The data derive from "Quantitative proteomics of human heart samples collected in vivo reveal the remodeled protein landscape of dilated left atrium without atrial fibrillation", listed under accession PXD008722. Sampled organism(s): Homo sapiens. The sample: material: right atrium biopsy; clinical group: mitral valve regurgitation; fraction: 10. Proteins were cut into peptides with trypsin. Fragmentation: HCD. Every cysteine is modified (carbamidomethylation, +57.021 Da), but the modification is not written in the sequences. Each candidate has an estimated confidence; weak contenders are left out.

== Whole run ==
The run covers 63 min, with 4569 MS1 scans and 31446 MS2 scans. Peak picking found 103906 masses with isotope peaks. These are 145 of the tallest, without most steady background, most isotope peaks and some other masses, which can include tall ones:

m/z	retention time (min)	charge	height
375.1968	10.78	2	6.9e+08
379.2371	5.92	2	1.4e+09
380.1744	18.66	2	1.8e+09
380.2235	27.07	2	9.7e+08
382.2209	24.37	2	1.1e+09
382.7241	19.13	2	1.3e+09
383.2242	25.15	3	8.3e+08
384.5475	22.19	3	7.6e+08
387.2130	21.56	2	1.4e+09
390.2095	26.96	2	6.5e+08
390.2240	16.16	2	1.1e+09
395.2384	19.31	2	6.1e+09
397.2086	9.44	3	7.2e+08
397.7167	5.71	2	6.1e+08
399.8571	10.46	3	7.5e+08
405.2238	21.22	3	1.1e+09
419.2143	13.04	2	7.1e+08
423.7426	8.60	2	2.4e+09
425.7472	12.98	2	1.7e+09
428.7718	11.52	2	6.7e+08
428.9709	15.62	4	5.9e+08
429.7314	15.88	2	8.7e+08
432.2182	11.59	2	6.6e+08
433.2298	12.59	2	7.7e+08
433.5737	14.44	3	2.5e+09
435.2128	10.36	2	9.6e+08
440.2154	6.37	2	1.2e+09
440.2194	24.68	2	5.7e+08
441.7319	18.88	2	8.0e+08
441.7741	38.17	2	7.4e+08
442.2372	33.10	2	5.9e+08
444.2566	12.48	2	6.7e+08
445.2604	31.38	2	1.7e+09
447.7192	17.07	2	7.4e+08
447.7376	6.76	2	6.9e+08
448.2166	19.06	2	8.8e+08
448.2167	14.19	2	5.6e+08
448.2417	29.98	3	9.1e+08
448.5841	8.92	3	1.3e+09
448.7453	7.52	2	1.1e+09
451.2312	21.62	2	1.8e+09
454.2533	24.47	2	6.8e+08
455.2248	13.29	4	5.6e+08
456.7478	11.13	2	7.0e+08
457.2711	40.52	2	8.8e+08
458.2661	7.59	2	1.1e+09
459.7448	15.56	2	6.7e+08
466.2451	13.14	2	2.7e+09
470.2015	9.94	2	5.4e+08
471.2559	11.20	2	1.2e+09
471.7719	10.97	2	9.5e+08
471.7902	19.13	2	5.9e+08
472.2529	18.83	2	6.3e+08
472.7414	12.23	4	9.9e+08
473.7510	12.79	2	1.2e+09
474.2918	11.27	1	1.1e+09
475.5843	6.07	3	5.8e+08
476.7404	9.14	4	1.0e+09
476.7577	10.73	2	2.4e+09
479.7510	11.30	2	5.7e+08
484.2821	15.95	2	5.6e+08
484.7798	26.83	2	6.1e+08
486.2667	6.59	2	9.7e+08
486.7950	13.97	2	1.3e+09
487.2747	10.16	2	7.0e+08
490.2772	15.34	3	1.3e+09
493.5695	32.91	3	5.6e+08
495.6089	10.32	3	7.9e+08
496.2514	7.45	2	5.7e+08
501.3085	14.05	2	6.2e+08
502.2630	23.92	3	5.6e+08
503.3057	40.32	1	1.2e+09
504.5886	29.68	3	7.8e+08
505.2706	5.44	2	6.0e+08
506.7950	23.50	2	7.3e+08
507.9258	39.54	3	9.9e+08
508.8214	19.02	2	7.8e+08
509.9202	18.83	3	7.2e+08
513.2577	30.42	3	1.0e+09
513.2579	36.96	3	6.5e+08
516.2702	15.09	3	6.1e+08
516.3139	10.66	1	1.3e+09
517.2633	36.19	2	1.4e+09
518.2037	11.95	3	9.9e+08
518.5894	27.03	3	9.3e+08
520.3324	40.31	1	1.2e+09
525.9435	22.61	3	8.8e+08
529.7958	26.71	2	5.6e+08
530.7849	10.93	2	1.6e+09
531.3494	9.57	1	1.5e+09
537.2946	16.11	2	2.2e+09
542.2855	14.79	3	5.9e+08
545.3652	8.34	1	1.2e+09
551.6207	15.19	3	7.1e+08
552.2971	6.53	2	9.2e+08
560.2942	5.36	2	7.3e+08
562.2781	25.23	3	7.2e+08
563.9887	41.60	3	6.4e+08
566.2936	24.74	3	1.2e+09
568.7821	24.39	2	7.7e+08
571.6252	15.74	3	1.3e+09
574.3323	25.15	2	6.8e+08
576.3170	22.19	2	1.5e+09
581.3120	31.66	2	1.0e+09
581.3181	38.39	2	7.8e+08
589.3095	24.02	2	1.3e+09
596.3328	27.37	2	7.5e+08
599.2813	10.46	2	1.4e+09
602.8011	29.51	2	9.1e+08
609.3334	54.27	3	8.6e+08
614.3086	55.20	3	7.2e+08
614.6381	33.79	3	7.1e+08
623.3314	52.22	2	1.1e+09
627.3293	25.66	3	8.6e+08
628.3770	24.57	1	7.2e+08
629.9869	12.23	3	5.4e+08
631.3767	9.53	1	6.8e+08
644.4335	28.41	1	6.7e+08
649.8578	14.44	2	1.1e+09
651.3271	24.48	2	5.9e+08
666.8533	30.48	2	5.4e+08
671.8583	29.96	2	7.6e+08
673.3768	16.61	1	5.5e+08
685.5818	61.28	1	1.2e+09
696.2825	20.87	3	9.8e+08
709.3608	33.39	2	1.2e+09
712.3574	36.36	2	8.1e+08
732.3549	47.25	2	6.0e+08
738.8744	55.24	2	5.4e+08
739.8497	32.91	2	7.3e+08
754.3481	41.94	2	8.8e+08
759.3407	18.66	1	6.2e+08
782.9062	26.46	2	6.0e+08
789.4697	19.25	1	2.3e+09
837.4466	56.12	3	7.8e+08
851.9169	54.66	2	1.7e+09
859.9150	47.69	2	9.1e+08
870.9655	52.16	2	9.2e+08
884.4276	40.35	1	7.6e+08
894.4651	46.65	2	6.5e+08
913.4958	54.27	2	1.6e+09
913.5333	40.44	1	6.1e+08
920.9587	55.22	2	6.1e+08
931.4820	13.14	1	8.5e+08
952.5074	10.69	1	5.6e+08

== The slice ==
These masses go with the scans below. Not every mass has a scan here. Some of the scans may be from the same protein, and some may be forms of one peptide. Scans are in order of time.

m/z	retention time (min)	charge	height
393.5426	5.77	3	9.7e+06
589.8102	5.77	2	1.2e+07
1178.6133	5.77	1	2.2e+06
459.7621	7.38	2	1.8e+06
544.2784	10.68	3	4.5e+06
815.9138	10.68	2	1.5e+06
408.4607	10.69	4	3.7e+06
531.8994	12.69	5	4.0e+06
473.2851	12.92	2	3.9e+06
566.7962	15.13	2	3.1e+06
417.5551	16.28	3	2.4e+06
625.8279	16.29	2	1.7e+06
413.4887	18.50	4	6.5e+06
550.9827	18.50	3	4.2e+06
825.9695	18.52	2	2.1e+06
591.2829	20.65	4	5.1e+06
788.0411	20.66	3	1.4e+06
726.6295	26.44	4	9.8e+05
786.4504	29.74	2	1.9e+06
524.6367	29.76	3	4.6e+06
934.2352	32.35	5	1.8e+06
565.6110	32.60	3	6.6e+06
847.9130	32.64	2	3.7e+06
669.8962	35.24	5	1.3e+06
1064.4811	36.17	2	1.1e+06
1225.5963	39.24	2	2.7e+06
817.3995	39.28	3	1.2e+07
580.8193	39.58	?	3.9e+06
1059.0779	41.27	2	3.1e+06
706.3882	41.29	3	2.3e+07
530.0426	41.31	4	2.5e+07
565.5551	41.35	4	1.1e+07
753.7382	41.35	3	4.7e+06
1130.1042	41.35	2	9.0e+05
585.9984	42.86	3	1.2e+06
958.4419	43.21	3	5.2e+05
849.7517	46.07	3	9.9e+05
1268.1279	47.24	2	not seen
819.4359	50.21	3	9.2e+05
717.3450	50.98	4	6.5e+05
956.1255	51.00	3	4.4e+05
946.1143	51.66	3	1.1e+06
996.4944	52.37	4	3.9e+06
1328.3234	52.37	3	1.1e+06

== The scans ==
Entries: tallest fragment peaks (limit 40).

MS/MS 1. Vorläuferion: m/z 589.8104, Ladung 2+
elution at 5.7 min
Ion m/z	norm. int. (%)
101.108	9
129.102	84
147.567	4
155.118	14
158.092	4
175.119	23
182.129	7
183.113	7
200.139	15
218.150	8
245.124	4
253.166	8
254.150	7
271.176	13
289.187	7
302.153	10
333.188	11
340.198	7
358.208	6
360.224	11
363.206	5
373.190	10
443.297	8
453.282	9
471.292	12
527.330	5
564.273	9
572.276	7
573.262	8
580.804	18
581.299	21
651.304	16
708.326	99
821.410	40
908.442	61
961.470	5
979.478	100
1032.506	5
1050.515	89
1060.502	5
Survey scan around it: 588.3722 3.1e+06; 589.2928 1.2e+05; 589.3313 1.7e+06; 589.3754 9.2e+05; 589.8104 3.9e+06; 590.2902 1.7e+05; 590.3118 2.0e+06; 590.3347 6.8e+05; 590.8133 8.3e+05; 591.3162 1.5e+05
Ions assigned: y1 (175.12); y5 (564.27); y6 (651.30); y7 (708.33); y8 (821.41); y9 (908.44); y10 (979.48); y11 (1050.52); b2 (200.14); b3 (271.18); b4 (358.21); b5 (471.29); y1-NH3 (158.09); y2-NH3 (245.12); y10-H2O (961.47); y11-H2O (1032.51); b2-H2O (182.13); b2-NH3 (183.11); b3-H2O (253.17); b3-NH3 (254.15); b4-H2O (340.20); b5-H2O (453.28); a1 (101.11); a5 (443.30); precursor-H2O 2+ (580.80); precursor-NH3 2+ (581.30)
Shortlist: {"KAASLGSSQSSR": "firm, 99%"}

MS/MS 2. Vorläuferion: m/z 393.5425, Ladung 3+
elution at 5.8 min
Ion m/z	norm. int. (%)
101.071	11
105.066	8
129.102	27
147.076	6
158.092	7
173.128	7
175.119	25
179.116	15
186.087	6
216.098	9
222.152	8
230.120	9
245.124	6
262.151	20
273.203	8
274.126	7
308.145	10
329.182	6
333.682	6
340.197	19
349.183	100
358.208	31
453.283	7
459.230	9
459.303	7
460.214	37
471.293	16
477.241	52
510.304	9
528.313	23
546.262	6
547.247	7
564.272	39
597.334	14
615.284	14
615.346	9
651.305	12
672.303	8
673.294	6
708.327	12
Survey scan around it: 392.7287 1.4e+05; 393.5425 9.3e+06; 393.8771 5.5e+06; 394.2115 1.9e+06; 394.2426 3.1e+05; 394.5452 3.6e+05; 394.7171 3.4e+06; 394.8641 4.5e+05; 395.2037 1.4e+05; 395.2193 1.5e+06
The same neutral mass as scan 1, at another charge and at about the same time. Shared peaks include scan 1's b4, b5, y1, y5, y6 and y7.
Ions assigned: y1 (175.12); y2 (262.15); y3 (349.18); y4 (477.24); y5 (564.27); y6 (651.31); y7 (708.33); b4 (358.21); b5 (471.29); b6 (528.31); b7 (615.35); y1-NH3 (158.09); y2-NH3 (245.12); y4-H2O (459.23); y4-NH3 (460.21); y4-H2O 2+ (230.12); y5-H2O (546.26); y5-NH3 (547.25); y5-NH3 2+ (274.13); b4-H2O (340.20); b5-H2O (453.28); b6-H2O (510.30); b7-H2O (597.33); int SQ (216.10); int ASLG (329.18); Q immonium (101.07)
Shortlist: {"KAASLGSSQSSR": "firm, 99%"}

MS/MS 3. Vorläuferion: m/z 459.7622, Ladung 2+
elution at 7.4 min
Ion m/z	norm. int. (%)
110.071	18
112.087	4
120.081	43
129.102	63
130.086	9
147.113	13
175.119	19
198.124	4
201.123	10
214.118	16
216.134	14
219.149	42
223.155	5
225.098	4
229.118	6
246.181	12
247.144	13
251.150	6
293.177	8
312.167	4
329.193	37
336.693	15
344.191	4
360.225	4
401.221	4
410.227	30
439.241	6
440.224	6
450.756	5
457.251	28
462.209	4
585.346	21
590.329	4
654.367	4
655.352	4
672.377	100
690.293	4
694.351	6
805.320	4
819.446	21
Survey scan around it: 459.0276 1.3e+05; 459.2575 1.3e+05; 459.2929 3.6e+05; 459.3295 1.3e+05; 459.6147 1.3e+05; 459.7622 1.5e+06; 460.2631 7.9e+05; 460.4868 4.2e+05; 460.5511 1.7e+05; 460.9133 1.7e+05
Ions assigned: y1 (175.12); y3 (329.19); y4 (457.25); y5 (585.35); y5 2+ (293.18); y6 (672.38); y6 2+ (336.69); y7 (819.45); y7 2+ (410.23); b2 (247.14); b5 (590.33); b6 2+ (344.19); y3-NH3 (312.17); y4-H2O (439.24); y4-NH3 (440.22); y6-H2O (654.37); y6-NH3 (655.35); y7-H2O 2+ (401.22); a2 (219.15); precursor-H2O 2+ (450.76); int SK-H2O (198.12); int SK (216.13); R-NH3 immonium (112.09); F immonium (120.08)
Shortlist: {"VFSKQPGR": "firm, 99%"}

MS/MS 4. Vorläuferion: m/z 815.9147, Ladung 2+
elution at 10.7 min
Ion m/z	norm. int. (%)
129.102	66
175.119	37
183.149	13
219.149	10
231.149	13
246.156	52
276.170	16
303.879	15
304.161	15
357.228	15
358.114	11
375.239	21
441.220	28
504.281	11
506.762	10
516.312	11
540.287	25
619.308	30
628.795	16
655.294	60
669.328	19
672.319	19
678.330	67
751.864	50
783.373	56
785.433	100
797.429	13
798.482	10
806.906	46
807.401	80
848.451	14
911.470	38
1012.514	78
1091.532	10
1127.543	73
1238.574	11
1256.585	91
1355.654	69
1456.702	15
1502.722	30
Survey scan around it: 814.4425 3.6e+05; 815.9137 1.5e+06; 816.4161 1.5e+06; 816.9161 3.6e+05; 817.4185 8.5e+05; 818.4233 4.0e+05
Ions assigned: y1 (175.12); y2 (304.16); y3 (441.22); y4 (540.29); y5 (669.33); y6 (783.37); y7 (911.47); y8 (1012.51); y8 2+ (506.76); y9 (1127.54); y10 (1256.59); y10 2+ (628.80); y11 (1355.65); y11 2+ (678.33); y12 (1502.72); y12 2+ (751.86); b2 (276.17); b3 (375.24); b4 (504.28); b5 (619.31); b7 (848.45); b9 (1091.53); b12 (1456.70); y10-H2O (1238.57); b3-H2O (357.23); precursor-H2O 2+ (806.91); precursor-NH3 2+ (807.40)
Shortlist: {"KFVEDTKNEVHER": "firm, 99%"}

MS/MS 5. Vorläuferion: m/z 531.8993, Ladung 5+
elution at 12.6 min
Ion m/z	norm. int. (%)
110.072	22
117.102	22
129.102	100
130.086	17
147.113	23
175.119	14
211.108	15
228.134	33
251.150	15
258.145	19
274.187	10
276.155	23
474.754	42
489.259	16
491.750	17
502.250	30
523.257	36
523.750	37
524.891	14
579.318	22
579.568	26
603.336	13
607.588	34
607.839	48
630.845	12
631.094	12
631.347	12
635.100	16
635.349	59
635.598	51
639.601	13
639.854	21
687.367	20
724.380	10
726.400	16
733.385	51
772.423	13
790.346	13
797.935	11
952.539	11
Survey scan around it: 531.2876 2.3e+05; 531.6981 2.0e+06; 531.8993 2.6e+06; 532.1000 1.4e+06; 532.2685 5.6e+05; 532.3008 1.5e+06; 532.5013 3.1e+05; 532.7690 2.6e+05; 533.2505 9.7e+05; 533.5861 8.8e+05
Ions assigned: y1 (147.11); y2 (276.16); y4 (502.25); y6 (687.37); y13 2+ (733.39); y13 3+ (489.26); y19 3+ (726.40); b2 (228.13); y1-H2O (129.10); y1-NH3 (130.09); y2-H2O (258.15); y13-H2O 2+ (724.38); b2-NH3 (211.11); H immonium (110.07)
Shortlist: {"VQIHKQDIVKPEKTVSHGKPEEK with an M+1 precursor": "good, 90%"}

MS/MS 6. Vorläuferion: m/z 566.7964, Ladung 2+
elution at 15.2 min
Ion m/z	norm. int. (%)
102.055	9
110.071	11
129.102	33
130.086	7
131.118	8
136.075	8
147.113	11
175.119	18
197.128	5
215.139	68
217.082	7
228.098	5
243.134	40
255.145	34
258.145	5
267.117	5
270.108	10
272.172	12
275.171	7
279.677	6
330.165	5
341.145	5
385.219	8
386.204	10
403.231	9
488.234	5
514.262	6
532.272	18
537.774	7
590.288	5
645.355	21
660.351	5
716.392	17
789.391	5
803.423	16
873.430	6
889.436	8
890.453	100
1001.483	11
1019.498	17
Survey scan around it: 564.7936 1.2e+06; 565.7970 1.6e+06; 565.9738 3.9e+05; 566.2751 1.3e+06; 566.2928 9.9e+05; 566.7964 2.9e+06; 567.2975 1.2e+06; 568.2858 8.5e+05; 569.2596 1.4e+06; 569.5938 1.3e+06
Ions assigned: y1 (147.11); y2 (275.17); y3 (403.23); y4 (532.27); y5 (645.36); y6 (716.39); y7 (803.42); y8 (890.45); y9 (1019.50); b2 (243.13); b3 (330.17); b5 (488.23); y1-H2O (129.10); y1-NH3 (130.09); y2-NH3 (258.15); y3-H2O (385.22); y3-NH3 (386.20); y4-H2O (514.26); y8-NH3 (873.43); y9-H2O (1001.48); a2 (215.14); int ES (217.08); E immonium (102.06)
Shortlist: {"LESSALEQQK": "firm, 99%"}

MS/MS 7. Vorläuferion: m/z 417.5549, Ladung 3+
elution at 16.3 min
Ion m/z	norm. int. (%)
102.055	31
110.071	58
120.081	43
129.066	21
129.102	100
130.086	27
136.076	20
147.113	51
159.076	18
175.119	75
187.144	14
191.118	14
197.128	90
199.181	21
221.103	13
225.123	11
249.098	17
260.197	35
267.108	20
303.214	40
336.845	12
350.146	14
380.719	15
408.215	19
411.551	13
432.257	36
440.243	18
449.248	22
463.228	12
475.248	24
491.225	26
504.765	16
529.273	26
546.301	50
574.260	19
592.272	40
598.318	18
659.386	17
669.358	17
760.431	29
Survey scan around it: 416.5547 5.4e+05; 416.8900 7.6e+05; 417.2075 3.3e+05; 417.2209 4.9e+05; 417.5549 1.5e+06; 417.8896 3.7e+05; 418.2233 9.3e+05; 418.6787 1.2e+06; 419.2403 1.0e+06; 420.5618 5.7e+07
Ions assigned: y1 (175.12); y2 (303.21); y3 (432.26); y4 (546.30); y5 (659.39); y6 (760.43); y6 2+ (380.72); y7 2+ (449.25); b2 (225.12); b4 (491.23); b5 (592.27); y4-NH3 (529.27); y7-H2O 2+ (440.24); y8-H2O 2+ (504.77); b5-H2O (574.26); a2 (197.13); a4 (463.23); precursor-H2O 3+ (411.55); int EH-H2O (249.10); int EH (267.11); E immonium (102.06); H immonium (110.07)
Shortlist: {"(pyro)-QIEHTLNEKR": "firm, 99%"}

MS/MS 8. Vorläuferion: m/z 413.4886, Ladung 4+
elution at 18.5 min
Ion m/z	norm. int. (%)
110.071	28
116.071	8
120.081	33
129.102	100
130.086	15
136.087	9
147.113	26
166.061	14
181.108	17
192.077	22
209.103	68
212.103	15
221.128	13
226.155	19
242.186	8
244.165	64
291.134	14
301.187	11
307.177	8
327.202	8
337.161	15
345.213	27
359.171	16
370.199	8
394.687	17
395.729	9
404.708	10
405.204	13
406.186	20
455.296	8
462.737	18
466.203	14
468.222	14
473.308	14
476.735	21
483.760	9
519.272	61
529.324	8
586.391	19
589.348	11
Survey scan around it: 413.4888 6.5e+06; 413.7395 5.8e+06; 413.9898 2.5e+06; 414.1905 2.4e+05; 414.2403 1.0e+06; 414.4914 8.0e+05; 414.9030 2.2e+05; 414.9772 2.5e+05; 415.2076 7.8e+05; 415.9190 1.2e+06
Ions assigned: y1 (147.11); y2 (244.17); y3 (345.21); y4 (473.31); y5 (586.39); y9 2+ (529.32); y13 4+ (395.73); b2 (209.10); b3 (337.16); b4 (466.20); b8 2+ (476.74); y1-H2O (129.10); y1-NH3 (130.09); y2-H2O (226.16); y3-H2O (327.20); y4-H2O (455.30); b7-NH3 2+ (394.69); b8-NH3 2+ (468.22); a2 (181.11); int PN (212.10); int IK (242.19); int PNF (359.17); H immonium (110.07); F immonium (120.08)
Shortlist: {"AHQEKPNFIIKTPK": "firm, 99%"}

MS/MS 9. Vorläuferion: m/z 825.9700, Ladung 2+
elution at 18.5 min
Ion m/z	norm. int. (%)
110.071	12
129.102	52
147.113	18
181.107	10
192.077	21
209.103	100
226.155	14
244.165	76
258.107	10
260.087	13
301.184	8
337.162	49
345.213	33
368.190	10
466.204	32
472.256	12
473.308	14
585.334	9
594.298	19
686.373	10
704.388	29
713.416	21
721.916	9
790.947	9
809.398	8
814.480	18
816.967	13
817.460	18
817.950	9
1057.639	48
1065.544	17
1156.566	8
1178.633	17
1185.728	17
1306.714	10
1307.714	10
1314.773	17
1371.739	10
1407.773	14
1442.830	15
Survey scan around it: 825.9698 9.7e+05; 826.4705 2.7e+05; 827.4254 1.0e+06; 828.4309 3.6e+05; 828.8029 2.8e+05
The same neutral mass as scan 8, in a different charge state and at about the same time. Recurring here: scan 8's b2, b3, b4, y1, y2, y3 and y4.
Ions assigned: y1 (147.11); y2 (244.17); y3 (345.21); y4 (473.31); y9 (1057.64); y10 (1185.73); y11 (1314.77); y12 (1442.83); y12 2+ (721.92); b2 (209.10); b3 (337.16); b4 (466.20); b5 (594.30); b9 (1065.54); b10 (1178.63); b11 (1306.71); b12 (1407.77); b12 2+ (704.39); y1-H2O (129.10); y2-H2O (226.16); a2 (181.11); precursor-H2O 2+ (816.97); precursor-NH3 2+ (817.46); int QE (258.11); int PNFI (472.26); int PNFII (585.33); H immonium (110.07); b11 isotope (1307.71)
Shortlist: {"AHQEKPNFIIKTPK": "firm, 99%"}

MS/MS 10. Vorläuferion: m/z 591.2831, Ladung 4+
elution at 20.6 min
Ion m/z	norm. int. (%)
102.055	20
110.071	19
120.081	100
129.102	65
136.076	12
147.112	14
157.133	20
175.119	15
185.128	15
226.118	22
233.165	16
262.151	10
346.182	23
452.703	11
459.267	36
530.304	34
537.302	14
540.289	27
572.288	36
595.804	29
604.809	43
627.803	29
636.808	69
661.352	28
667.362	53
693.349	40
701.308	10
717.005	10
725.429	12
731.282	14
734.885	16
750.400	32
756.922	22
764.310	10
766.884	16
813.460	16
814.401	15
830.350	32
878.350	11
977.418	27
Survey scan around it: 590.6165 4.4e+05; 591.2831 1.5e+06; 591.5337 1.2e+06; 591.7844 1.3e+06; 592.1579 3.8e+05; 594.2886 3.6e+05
Ions assigned: y1 (175.12); y3 (346.18); y4 (459.27); y5 (530.30); y6 (667.36); y7 (814.40); y10 2+ (572.29); y11 2+ (636.81); y12 2+ (693.35); y13 2+ (766.88); y18 3+ (717.01); b6 (701.31); b7 (830.35); b8 (977.42); y7-CH4SO (750.40); y10-CH4SO 2+ (540.29); y11-CH4SO 2+ (604.81); y11-H2O 2+ (627.80); y12-CH4SO 2+ (661.35); y13-CH4SO 2+ (734.89); int AI-CO (157.13); int AI (185.13); E immonium (102.06); H immonium (110.07); F immonium (120.08)
Shortlist: {"VNKDDEEFIESNKM(ox)HAINGR": "firm, 99%"}

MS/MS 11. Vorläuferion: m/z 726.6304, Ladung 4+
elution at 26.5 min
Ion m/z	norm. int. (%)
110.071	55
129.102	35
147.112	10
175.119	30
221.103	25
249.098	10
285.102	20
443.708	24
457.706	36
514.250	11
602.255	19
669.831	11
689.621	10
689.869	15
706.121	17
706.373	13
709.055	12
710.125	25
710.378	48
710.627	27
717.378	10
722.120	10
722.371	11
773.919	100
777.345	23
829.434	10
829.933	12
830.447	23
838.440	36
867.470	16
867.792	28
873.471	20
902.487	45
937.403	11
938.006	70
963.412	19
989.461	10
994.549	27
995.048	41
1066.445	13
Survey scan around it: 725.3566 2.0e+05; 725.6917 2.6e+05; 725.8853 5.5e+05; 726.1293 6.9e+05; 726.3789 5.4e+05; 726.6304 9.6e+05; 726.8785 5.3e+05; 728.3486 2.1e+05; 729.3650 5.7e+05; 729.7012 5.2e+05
Ions assigned: y1 (175.12); y13 2+ (773.92); y14 2+ (838.44); y15 2+ (902.49); y16 2+ (938.01); y17 2+ (994.55); y18 3+ (709.06); y21 3+ (830.45); b2 (285.10); b6 (777.35); b7 2+ (457.71); b8 2+ (514.25); y14-H2O 2+ (829.43); y14-NH3 2+ (829.93); b2-CH4SO (221.10); precursor-CH4SO 4+ (710.13); H immonium (110.07); precursor-CH4SO 4+ isotope (710.38); precursor-CH4SO 4+ 2nd isotope (710.63); y17 2+ isotope (995.05)
Shortlist: {"M(ox)HQHNIHLAKEPVQNEISATYIRR with an M+2 precursor": "good, 90%"}

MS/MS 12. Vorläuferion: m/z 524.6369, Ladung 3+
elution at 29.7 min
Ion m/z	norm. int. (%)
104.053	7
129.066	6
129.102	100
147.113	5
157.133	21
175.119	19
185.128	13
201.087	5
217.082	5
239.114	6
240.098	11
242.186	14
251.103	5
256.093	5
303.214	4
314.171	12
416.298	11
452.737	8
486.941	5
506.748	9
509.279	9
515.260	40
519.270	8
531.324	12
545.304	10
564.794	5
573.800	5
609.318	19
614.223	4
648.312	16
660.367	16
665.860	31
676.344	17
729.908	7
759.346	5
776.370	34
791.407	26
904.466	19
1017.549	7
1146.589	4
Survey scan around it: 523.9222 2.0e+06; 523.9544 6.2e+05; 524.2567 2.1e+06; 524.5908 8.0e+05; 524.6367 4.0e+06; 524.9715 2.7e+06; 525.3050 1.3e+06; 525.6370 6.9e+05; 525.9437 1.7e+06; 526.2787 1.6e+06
Ions assigned: y1 (175.12); y4 (519.27); y5 (648.31); y6 (776.37); y7 (904.47); y7 2+ (452.74); y8 (1017.55); y8 2+ (509.28); y9 (1146.59); y9 2+ (573.80); y10 2+ (609.32); y11 2+ (665.86); y12 2+ (729.91); y12 3+ (486.94); b2 (242.19); y6-NH3 (759.35); y9-H2O 2+ (564.79); int LAE (314.17)
Shortlist: {"LKLAELKQECLAR": "firm, 99%"}

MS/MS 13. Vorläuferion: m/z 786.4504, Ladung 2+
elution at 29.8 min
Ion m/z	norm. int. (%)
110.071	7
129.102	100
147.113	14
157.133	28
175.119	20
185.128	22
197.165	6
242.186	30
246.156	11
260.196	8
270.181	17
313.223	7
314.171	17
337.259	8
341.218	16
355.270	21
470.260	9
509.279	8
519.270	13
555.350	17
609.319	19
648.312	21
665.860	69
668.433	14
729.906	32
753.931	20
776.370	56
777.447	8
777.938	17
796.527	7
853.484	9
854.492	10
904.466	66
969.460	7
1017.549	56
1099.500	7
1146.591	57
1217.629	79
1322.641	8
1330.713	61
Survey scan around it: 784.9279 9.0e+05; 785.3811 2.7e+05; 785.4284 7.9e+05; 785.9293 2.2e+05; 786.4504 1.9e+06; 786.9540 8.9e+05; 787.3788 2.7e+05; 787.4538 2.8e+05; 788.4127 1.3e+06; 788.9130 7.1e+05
Same neutral mass as scan 12, at another charge and at about the same time. The peaks in common include scan 12's y6, y7, y8, y8 2+, y9, y10 2+, y11 2+ and y12 2+.
Ions assigned: y1 (175.12); y2 (246.16); y4 (519.27); y5 (648.31); y6 (776.37); y7 (904.47); y8 (1017.55); y8 2+ (509.28); y9 (1146.59); y10 (1217.63); y10 2+ (609.32); y11 (1330.71); y11 2+ (665.86); y12 2+ (729.91); b2 (242.19); b3 (355.27); b5 (555.35); b6 (668.43); b7 (796.53); b3-H2O (337.26); precursor-H2O 2+ (777.45); precursor-NH3 2+ (777.94); int LA-CO (157.13); int LA (185.13); int KLA (313.22); int LAE (314.17)
Shortlist: {"LKLAELKQECLAR": "firm, 99%"}

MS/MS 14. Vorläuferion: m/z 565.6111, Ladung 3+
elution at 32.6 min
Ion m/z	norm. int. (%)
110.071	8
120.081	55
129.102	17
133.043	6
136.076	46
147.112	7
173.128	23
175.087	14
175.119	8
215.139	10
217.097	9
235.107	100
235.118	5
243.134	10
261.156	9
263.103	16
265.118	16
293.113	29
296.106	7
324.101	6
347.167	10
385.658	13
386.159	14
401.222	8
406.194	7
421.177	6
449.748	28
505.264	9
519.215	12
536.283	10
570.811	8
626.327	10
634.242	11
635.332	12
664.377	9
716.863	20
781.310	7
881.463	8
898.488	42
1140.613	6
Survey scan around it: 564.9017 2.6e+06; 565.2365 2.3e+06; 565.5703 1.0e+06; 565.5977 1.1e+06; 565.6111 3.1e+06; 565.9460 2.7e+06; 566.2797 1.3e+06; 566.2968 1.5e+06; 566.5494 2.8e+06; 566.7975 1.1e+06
Ions assigned: y1 (147.11); y2 (261.16); y4 (536.28); y5 (664.38); y6 2+ (401.22); y7 (898.49); y7 2+ (449.75); y9 (1140.61); y9 2+ (570.81); y10 2+ (635.33); y11 2+ (716.86); b2 (263.10); y1-H2O (129.10); y7-NH3 (881.46); y8-H2O 2+ (505.26); y10-H2O 2+ (626.33); a2 (235.11); int EL-CO (215.14); int PH (235.12); int EL (243.13); int YE-CO (265.12); int YE (293.11); int YEL (406.19); H immonium (110.07); F immonium (120.08); Y immonium (136.08)
Shortlist: {"DFYELEPHKFQNK": "firm, 99%"}

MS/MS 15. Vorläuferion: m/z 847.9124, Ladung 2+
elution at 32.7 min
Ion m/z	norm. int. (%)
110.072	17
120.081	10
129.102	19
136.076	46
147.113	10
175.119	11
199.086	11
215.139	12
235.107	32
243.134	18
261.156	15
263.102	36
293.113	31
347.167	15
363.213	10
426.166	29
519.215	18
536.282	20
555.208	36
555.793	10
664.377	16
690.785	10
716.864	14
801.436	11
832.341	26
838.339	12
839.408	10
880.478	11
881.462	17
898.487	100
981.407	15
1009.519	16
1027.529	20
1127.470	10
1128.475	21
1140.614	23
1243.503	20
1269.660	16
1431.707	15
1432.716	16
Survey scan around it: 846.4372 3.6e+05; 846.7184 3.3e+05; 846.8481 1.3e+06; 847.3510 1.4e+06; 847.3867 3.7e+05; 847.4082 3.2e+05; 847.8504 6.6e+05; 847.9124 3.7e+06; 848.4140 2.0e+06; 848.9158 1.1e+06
The same neutral mass as scan 14, in a different charge state and at about the same time. Shared peaks include that scan's b2, y1, y2, y4, y5, y7, y9 and y11 2+.
Ions assigned: y1 (147.11); y2 (261.16); y4 (536.28); y5 (664.38); y6 (801.44); y7 (898.49); y8 (1027.53); y9 (1140.61); y10 (1269.66); y11 (1432.72); y11 2+ (716.86); b2 (263.10); b3 (426.17); b4 (555.21); y1-H2O (129.10); y7-NH3 (881.46); y8-H2O (1009.52); a2 (235.11); int EL-CO (215.14); int EL (243.13); int YE (293.11); int PHK (363.21); H immonium (110.07); F immonium (120.08); Y immonium (136.08)
Shortlist: {"DFYELEPHKFQNK": "firm, 99%"}

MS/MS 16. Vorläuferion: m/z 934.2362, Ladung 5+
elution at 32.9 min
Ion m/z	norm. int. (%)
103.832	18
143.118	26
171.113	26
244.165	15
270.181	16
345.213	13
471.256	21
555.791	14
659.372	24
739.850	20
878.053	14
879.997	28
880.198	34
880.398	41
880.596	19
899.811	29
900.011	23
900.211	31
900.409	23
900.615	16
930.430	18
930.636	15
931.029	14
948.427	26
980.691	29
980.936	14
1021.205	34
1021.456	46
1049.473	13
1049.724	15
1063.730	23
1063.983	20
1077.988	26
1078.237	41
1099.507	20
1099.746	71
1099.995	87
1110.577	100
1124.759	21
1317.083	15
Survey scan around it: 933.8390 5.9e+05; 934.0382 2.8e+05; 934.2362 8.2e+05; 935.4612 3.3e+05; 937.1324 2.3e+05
Ions assigned: none made
Shortlist: none found

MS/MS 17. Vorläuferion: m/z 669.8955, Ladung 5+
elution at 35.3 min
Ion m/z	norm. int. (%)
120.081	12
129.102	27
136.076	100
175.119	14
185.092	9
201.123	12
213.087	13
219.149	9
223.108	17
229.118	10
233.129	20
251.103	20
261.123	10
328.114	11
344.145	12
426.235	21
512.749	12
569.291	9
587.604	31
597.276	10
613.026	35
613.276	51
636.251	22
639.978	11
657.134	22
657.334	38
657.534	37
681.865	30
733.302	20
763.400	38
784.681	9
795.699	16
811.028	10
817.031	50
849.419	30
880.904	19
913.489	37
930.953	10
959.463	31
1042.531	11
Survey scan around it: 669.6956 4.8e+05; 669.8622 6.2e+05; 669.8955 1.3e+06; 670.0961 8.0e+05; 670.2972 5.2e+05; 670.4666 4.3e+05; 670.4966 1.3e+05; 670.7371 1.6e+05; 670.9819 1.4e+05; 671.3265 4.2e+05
Ions assigned: y1 (175.12); y8 2+ (512.75); y9 2+ (569.29); y11 2+ (681.87); y12 2+ (763.40); y14 2+ (849.42); y15 2+ (930.95); y16 2+ (959.46); y16 3+ (639.98); y20 3+ (784.68); y21 3+ (817.03); b2 (229.12); b3 (344.15); b5 (636.25); b6 (733.30); a2 (201.12); int PD-CO (185.09); int PD (213.09); int PY-CO (233.13); int PY (261.12); int PDD (328.11); Y immonium (136.08)
Shortlist: {"VEDYEPYPDDGM(ox)GYGDYPKLPDRSQHER with an M+1 precursor": "good, 90%"}

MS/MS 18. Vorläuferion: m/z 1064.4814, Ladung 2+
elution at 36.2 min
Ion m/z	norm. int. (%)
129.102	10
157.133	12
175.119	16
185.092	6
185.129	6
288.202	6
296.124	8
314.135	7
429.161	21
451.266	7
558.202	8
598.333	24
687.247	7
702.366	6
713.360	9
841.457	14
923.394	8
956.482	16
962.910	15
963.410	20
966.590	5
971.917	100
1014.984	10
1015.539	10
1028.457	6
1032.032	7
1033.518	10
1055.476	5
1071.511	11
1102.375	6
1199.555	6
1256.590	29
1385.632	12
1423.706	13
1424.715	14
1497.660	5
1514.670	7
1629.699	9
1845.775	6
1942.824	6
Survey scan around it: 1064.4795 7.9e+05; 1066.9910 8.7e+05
Ions assigned: y1 (175.12); y2 (288.20); y3 (451.27); y4 (598.33); y5 (713.36); y6 (841.46); y7 (956.48); y8 (1071.51); y10 (1256.59); y11 (1385.63); y12 (1514.67); y13 (1629.70); y15 (1845.78); y15 2+ (923.39); y16 (1942.82); y16 2+ (971.92); y17 2+ (1028.46); b2 (185.13); y12-NH3 (1497.66); y16-H2O 2+ (962.91); y16-NH3 2+ (963.41); a2 (157.13); int PS (185.09); int PSE-H2O (296.12); int PSE (314.14); int PSED (429.16); int PSEDE (558.20); int PSEDEE (687.25)
Shortlist: {"ALPSEDEEGQDDKDFYLR with an M+1 precursor": "firm, 99%"}

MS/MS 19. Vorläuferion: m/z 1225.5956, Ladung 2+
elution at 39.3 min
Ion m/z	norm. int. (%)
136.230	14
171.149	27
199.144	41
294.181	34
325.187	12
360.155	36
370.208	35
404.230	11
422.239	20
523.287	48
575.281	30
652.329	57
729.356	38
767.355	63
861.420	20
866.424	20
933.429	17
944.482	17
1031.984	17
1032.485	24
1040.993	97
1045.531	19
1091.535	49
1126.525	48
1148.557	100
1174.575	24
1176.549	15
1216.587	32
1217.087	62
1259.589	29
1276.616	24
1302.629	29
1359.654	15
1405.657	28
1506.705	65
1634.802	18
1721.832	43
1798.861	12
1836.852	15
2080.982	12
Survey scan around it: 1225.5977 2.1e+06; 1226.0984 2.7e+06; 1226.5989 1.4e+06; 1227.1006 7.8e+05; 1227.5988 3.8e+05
Ions assigned: y2 (294.18); y3 (422.24); y4 (523.29); y5 (652.33); y6 (767.36); y7 (866.42); y9 (1091.54); y10 (1148.56); y11 (1276.62); y12 (1405.66); y13 (1506.71); y14 (1634.80); y15 (1721.83); y15 2+ (861.42); y16 (1836.85); y18 (2080.98); y18 2+ (1040.99); y20 2+ (1126.53); b2 (199.14); b4 (370.21); b7 (729.36); b9 (944.48); b10 (1045.53); b11 (1174.58); b12 (1302.63); b13 (1359.65); b17 (1798.86); y3-H2O (404.23); y11-NH3 (1259.59); y18-H2O 2+ (1031.98); y18-NH3 2+ (1032.49); a2 (171.15); precursor-H2O 2+ (1216.59); precursor-NH3 2+ (1217.09); int PQV (325.19); int PFD (360.16); int PFDSK (575.28)
Shortlist: {"VVGNPFDSKTEQGPQVDETQFK": "firm, 99%"}

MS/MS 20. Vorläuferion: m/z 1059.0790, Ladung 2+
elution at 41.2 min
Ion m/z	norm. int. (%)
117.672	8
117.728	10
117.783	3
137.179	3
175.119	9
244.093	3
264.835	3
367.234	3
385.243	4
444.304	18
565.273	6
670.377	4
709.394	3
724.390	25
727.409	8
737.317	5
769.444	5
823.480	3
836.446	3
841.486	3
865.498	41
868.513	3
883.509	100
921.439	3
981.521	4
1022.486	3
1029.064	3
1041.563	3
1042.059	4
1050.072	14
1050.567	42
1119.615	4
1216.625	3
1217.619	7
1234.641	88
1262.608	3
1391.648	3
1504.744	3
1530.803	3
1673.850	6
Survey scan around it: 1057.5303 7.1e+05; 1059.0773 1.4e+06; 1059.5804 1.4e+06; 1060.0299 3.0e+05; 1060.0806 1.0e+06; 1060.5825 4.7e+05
Ions assigned: y1 (175.12); y3 (444.30); y8 (883.51); y13 2+ (724.39); b4 (385.24); b7 (670.38); b8 (769.44); b9 (868.51); b11 (1119.62); b12 (1234.64); b17 (1673.85); y8-H2O (865.50); b4-H2O (367.23); b12-H2O (1216.63); b12-NH3 (1217.62); precursor-H2O 2+ (1050.07); precursor-NH3 2+ (1050.57)
Shortlist: {"LVTAIGDVVNHDPAVGDRLR": "good, 90%"}

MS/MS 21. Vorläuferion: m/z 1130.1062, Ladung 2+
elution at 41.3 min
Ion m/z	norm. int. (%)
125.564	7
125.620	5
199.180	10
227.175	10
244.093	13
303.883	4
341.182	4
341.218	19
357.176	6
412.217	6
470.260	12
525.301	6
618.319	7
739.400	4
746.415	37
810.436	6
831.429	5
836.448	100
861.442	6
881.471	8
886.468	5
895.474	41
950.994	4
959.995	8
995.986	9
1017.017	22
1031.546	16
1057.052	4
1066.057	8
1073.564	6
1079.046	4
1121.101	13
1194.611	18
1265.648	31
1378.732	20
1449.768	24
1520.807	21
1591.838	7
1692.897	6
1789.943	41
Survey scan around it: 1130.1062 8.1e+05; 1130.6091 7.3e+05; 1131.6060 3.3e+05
Ions assigned: y5 (618.32); y6 (746.42); y7 (861.44); y9 (1031.55); y10 (1194.61); y11 (1265.65); y12 (1378.73); y13 (1449.77); y14 (1520.81); y15 (1591.84); y16 (1692.90); y17 (1789.94); y17 2+ (895.47); y18 2+ (960.00); y19 2+ (1017.02); y20 2+ (1073.56); b2 (227.18); b3 (341.22); b4 (470.26); b7 (739.40); b8 (810.44); b9 (881.47); b20 2+ (1057.05); y17-H2O 2+ (886.47); y18-H2O 2+ (950.99); a2 (199.18); precursor-H2O 2+ (1121.10); int NE (244.09); int PTAA (341.18); int INE (357.18); int PTAAA (412.22); int PTAAAI (525.30)
Shortlist: {"IINEPTAAAIAYGLDKREGEK": "firm, 99%"}

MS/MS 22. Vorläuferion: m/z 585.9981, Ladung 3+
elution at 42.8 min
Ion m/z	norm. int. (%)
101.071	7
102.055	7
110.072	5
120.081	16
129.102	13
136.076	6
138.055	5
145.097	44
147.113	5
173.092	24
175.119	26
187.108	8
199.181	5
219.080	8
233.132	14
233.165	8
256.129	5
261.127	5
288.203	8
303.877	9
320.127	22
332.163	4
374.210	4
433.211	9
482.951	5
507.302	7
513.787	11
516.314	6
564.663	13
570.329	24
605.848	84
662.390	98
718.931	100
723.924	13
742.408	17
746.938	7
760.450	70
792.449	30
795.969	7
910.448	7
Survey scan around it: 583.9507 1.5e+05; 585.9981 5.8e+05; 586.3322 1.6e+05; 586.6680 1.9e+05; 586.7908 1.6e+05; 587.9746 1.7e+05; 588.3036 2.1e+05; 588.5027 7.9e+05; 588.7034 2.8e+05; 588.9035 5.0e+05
Ions assigned: y1 (175.12); y4 (516.31); y6 (742.41); y8 2+ (513.79); y9 2+ (570.33); y10 2+ (605.85); y11 2+ (662.39); y12 2+ (718.93); y13 2+ (792.45); b2 (173.09); b3 (320.13); b4 (433.21); y13-CH4SO 2+ (760.45); b3-CH4SO (256.13); a2 (145.10); precursor-CH4SO 3+ (564.66); int AM(ox) (219.08); int M(ox)L-CO (233.13); int M(ox)L (261.13); int AM(ox)L (332.16); int M(ox)LL (374.21); Q immonium (101.07); E immonium (102.06)
Shortlist: {"TAM(ox)LLALQRPELVER": "firm, 99%"}

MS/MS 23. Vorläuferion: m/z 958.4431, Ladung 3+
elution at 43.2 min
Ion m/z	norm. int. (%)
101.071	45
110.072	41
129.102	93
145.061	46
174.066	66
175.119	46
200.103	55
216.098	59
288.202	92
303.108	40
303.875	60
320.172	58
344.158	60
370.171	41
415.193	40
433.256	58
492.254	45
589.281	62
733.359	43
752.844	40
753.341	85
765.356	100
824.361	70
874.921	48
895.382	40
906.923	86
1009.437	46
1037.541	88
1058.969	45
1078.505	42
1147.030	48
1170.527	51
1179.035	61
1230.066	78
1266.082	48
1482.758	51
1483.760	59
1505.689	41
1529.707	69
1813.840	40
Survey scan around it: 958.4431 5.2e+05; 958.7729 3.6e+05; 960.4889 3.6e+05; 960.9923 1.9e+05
Ions assigned: none made
Shortlist: no reliable match

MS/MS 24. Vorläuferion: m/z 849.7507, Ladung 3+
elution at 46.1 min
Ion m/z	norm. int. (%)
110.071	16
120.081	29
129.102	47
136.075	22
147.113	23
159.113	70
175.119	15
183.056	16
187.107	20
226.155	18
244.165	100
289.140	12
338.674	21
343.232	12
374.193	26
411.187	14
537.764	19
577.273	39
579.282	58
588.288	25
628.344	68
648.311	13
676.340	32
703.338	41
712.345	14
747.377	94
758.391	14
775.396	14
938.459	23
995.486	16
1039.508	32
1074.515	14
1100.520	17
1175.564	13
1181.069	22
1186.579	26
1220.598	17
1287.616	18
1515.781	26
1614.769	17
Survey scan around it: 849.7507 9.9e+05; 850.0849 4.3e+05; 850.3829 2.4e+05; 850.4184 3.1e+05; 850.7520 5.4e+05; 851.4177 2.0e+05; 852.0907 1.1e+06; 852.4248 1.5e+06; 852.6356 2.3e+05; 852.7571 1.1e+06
Ions assigned: y1 (147.11); y2 (244.17); y3 (343.23); y6 (775.40); y7 (938.46); y8 (1039.51); y9 (1186.58); y10 (1287.62); y13 (1614.77); y21 2+ (1181.07); b2 (187.11); y1-H2O (129.10); y2-H2O (226.16); y5-H2O (628.34); a2 (159.11); int PPSASH (577.27); H immonium (110.07); F immonium (120.08); Y immonium (136.08)
Shortlist: {"SVPPSASHVAPTETFTYEW(ox)TVPK": "tentative, 40%", "none of these": "tentative, 60%"}

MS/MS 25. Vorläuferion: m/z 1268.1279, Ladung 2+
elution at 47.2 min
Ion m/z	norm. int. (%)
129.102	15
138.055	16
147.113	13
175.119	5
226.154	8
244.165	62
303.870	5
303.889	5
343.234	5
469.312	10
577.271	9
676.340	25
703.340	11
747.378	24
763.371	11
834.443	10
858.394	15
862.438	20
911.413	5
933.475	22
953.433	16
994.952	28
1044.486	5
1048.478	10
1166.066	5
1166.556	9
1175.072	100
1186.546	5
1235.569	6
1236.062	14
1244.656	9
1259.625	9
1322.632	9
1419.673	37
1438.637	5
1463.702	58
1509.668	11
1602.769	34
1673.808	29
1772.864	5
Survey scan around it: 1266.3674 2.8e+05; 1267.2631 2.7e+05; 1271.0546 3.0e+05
Ions assigned: y1 (147.11); y2 (244.17); y3 (343.23); y13 (1602.77); y14 (1673.81); y21 2+ (1175.07); b8 (763.37); b9 (862.44); b10 (933.48); y1-H2O (129.10); y2-H2O (226.15); y21-H2O 2+ (1166.07); y21-NH3 2+ (1166.56); a9 (834.44); int PPSASH (577.27)
Shortlist: {"SVPPSASHVAPTETFTYEW(kyn)TVPK": "speculative, 30%", "none of these": "fair, 70%"}

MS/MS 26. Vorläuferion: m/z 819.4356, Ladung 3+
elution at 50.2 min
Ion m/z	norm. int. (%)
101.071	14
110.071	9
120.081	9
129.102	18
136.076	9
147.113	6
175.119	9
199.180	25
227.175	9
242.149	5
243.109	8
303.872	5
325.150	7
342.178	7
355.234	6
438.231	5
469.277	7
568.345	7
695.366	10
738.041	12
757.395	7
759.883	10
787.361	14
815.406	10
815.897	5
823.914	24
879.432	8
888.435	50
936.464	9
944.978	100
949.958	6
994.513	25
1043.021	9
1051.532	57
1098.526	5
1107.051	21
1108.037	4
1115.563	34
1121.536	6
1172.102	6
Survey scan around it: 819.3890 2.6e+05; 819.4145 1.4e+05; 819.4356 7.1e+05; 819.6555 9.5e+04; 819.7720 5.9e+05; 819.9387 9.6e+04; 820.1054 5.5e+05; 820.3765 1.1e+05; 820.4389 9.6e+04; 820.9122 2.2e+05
Ions assigned: y1 (175.12); y11 2+ (695.37); y12 2+ (759.88); y13 2+ (823.91); y14 2+ (888.44); y15 2+ (944.98); y16 2+ (994.51); y17 2+ (1051.53); y18 2+ (1115.56); y19 2+ (1172.10); b2 (227.18); b3 (355.23); b4 (469.28); b5 (568.35); y13-NH3 2+ (815.41); y14-H2O 2+ (879.43); y15-NH3 2+ (936.46); y17-NH3 2+ (1043.02); y18-NH3 2+ (1107.05); a2 (199.18); int LQ (242.15); int QN (243.11); int QNV (342.18); Q immonium (101.07); Y immonium (136.08)
Shortlist: {"LLQNVLEQEQEQVLYSRPNR": "firm, 99%"}

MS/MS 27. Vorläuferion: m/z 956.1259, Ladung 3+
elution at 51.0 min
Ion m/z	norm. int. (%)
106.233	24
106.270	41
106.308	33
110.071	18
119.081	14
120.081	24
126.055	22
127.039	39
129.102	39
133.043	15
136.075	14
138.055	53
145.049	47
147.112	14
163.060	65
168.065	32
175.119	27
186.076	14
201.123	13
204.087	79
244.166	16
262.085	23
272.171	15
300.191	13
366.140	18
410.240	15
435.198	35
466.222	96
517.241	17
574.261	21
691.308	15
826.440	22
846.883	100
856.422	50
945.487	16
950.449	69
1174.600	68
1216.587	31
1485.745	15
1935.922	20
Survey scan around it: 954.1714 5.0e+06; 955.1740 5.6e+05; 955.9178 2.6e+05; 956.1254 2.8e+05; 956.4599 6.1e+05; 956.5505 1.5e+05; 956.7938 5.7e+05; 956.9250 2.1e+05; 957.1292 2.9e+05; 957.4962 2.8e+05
Ions assigned: y1 (175.12); y10 (1174.60); y13 (1485.75); y17 (1935.92); y21 2+ (1216.59); b3 (435.20); b7 2+ (466.22); b9 2+ (574.26); b11 2+ (691.31); b14 2+ (846.88); precursor-NH3 3+ (950.45); int SVL (300.19); F immonium (120.08); C(cam) immonium (133.04); Y immonium (136.08)
Shortlist: {"RYDRPQDSEFSPVDNCLQSVLGQR": "good, 90%"}

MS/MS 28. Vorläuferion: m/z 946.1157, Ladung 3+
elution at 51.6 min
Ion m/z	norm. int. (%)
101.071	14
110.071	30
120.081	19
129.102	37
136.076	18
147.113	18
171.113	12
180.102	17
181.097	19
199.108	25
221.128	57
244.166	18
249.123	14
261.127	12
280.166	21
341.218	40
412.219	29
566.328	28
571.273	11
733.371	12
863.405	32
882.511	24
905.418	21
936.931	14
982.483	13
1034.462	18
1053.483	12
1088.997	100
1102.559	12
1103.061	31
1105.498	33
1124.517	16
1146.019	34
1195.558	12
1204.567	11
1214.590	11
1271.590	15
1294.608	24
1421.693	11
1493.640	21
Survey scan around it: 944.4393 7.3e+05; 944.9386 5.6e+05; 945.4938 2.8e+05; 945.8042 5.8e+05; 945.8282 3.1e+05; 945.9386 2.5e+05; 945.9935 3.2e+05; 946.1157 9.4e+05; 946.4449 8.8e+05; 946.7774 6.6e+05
Ions assigned: y1 (147.11); y6 (733.37); y8 (905.42); y9 (1034.46); y10 (1105.50); y11 (1204.57); y13 (1493.64); y20 2+ (1089.00); y21 2+ (1146.02); y22 2+ (1195.56); y24 2+ (1294.61); y24 3+ (863.41); b2 (249.12); y1-H2O (129.10); a2 (221.13); int VA (171.11); int PT-H2O (181.10); int PT (199.11); int PTVN (412.22); int PSTGEV (571.27); F immonium (120.08)
Shortlist: {"TFPTVNPSTGEVICQ(deam)VAEGDKEDVDK": "good, 90%"}

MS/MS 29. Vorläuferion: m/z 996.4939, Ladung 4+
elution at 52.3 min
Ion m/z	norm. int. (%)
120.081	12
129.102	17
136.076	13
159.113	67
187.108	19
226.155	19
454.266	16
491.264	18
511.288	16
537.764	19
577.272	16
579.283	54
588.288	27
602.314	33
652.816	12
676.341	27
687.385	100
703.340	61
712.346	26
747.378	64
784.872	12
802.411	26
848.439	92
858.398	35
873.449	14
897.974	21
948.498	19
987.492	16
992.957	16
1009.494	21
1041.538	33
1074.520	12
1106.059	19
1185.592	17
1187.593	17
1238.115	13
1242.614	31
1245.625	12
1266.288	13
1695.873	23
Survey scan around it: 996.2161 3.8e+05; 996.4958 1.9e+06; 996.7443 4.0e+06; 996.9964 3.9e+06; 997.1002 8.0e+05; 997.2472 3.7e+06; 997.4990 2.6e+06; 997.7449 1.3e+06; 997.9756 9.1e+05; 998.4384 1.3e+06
Ions assigned: y4 (491.26); y6 (687.39); y7 (802.41); y8 (873.45); y9 (987.49); y11 (1185.59); y12 (1242.61); y16 (1695.87); y16 2+ (848.44); y17 2+ (897.97); y18 2+ (948.50); y19 2+ (1041.54); y20 2+ (1106.06); y21 2+ (1187.59); y22 2+ (1238.12); y35 3+ (1266.29); b2 (187.11); y1-H2O (129.10); a2 (159.11); int PK (226.16); int VPKE (454.27); int PKEVG (511.29); int PPSASH (577.27); F immonium (120.08); Y immonium (136.08)
Shortlist: {"SVPPSASHVAPTETFTYEWTVPKEVGPTNADPVCLAK": "good, 90%"}

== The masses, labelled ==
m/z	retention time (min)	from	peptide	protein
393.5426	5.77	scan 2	KAASLGSSQSSR	CAST
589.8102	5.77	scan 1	KAASLGSSQSSR	CAST
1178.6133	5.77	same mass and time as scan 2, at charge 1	KAASLGSSQSSR	CAST
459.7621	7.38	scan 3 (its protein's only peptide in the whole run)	VFSKQPGR	SRP54 (rests on one peptide)
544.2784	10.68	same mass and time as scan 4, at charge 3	KFVEDTKNEVHER	CBR3
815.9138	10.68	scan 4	KFVEDTKNEVHER	CBR3
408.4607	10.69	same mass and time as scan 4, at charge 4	KFVEDTKNEVHER	CBR3
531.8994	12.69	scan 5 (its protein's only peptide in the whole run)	VQIHKQDIVKPEKTVSHGKPEEK with an M+1 precursor	TRDN (rests on one peptide)
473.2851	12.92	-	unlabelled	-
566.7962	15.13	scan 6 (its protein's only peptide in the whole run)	LESSALEQQK	MYO18B (rests on one peptide)
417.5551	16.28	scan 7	(pyro)-QIEHTLNEKR	PRKACA (or a close relative)
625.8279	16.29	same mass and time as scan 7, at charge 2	(pyro)-QIEHTLNEKR	PRKACA (or a close relative)
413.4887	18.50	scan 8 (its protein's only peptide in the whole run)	AHQEKPNFIIKTPK	HARS2 (rests on one peptide)
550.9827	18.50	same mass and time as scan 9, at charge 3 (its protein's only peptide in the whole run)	AHQEKPNFIIKTPK	HARS2 (rests on one peptide)
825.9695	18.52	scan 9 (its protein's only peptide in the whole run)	AHQEKPNFIIKTPK	HARS2 (rests on one peptide)
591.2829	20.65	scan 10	VNKDDEEFIESNKM(ox)HAINGR	CP
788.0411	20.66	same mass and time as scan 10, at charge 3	VNKDDEEFIESNKM(ox)HAINGR	CP
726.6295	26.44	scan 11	M(ox)HQHNIHLAKEPVQNEISATYIRR with an M+2 precursor	NMNAT3
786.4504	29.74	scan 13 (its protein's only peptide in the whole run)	LKLAELKQECLAR	SARNP (rests on one peptide)
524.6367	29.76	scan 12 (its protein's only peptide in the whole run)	LKLAELKQECLAR	SARNP (rests on one peptide)
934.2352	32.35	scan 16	unlabelled	-
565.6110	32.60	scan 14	DFYELEPHKFQNK	PYGM
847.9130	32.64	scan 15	DFYELEPHKFQNK	PYGM
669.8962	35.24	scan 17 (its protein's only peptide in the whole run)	VEDYEPYPDDGM(ox)GYGDYPKLPDRSQHER with an M+1 precursor	NDUFB8 (rests on one peptide)
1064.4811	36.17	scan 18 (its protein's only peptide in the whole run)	ALPSEDEEGQDDKDFYLR with an M+1 precursor	SYNE1 (rests on one peptide)
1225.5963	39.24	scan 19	VVGNPFDSKTEQGPQVDETQFK	ALDH2
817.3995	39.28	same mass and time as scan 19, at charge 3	VVGNPFDSKTEQGPQVDETQFK	ALDH2
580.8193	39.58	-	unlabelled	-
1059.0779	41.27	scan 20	LVTAIGDVVNHDPAVGDRLR	PYGM
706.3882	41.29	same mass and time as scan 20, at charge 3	LVTAIGDVVNHDPAVGDRLR	PYGM
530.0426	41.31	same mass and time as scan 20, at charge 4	LVTAIGDVVNHDPAVGDRLR	PYGM
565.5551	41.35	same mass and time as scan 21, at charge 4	IINEPTAAAIAYGLDKREGEK	HSPA5
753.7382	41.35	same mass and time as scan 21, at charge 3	IINEPTAAAIAYGLDKREGEK	HSPA5
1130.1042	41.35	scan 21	IINEPTAAAIAYGLDKREGEK	HSPA5
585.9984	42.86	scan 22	TAM(ox)LLALQRPELVER	ABHD11
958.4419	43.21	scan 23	unlabelled	-
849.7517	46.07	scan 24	SVPPSASHVAPTETFTYEW(ox)TVPK (only a guess)	CP, if the peptide is right
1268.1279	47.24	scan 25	SVPPSASHVAPTETFTYEW(kyn)TVPK (only a guess)	CP, if the peptide is right
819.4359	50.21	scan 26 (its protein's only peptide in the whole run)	LLQNVLEQEQEQVLYSRPNR	SYNE1 (rests on one peptide)
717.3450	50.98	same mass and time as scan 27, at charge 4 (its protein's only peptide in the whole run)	RYDRPQDSEFSPVDNCLQSVLGQR	STRIP2 (rests on one peptide)
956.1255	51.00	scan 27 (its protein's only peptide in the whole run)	RYDRPQDSEFSPVDNCLQSVLGQR	STRIP2 (rests on one peptide)
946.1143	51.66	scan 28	TFPTVNPSTGEVICQ(deam)VAEGDKEDVDK	ALDH2
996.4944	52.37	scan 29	SVPPSASHVAPTETFTYEWTVPKEVGPTNADPVCLAK	CP
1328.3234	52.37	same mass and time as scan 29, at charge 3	SVPPSASHVAPTETFTYEWTVPKEVGPTNADPVCLAK	CP

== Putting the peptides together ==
- Scans 10 and 29: 2 peptides of Ceruloplasmin (CP, P00450). These scans cover residues 501-537 and 945-964 of its 1065 residues. Scans 24 and 25 may belong here too.
- Scans 14, 15 and 20: 2 peptides of Glycogen phosphorylase, muscle form (PYGM, P11217). These scans cover residues 471-483 and 623-642 of its 842 residues.
- Scans 18 and 26: 2 peptides of Nesprin-1 (SYNE1, Q8NF91). These scans cover residues 6312-6331 and 8302-8319 of its 8797 residues.
- Scans 19 and 28: 2 peptides of Aldehyde dehydrogenase, mitochondrial (ALDH2, P05091). These scans cover residues 53-78 and 347-368 of its 517 residues.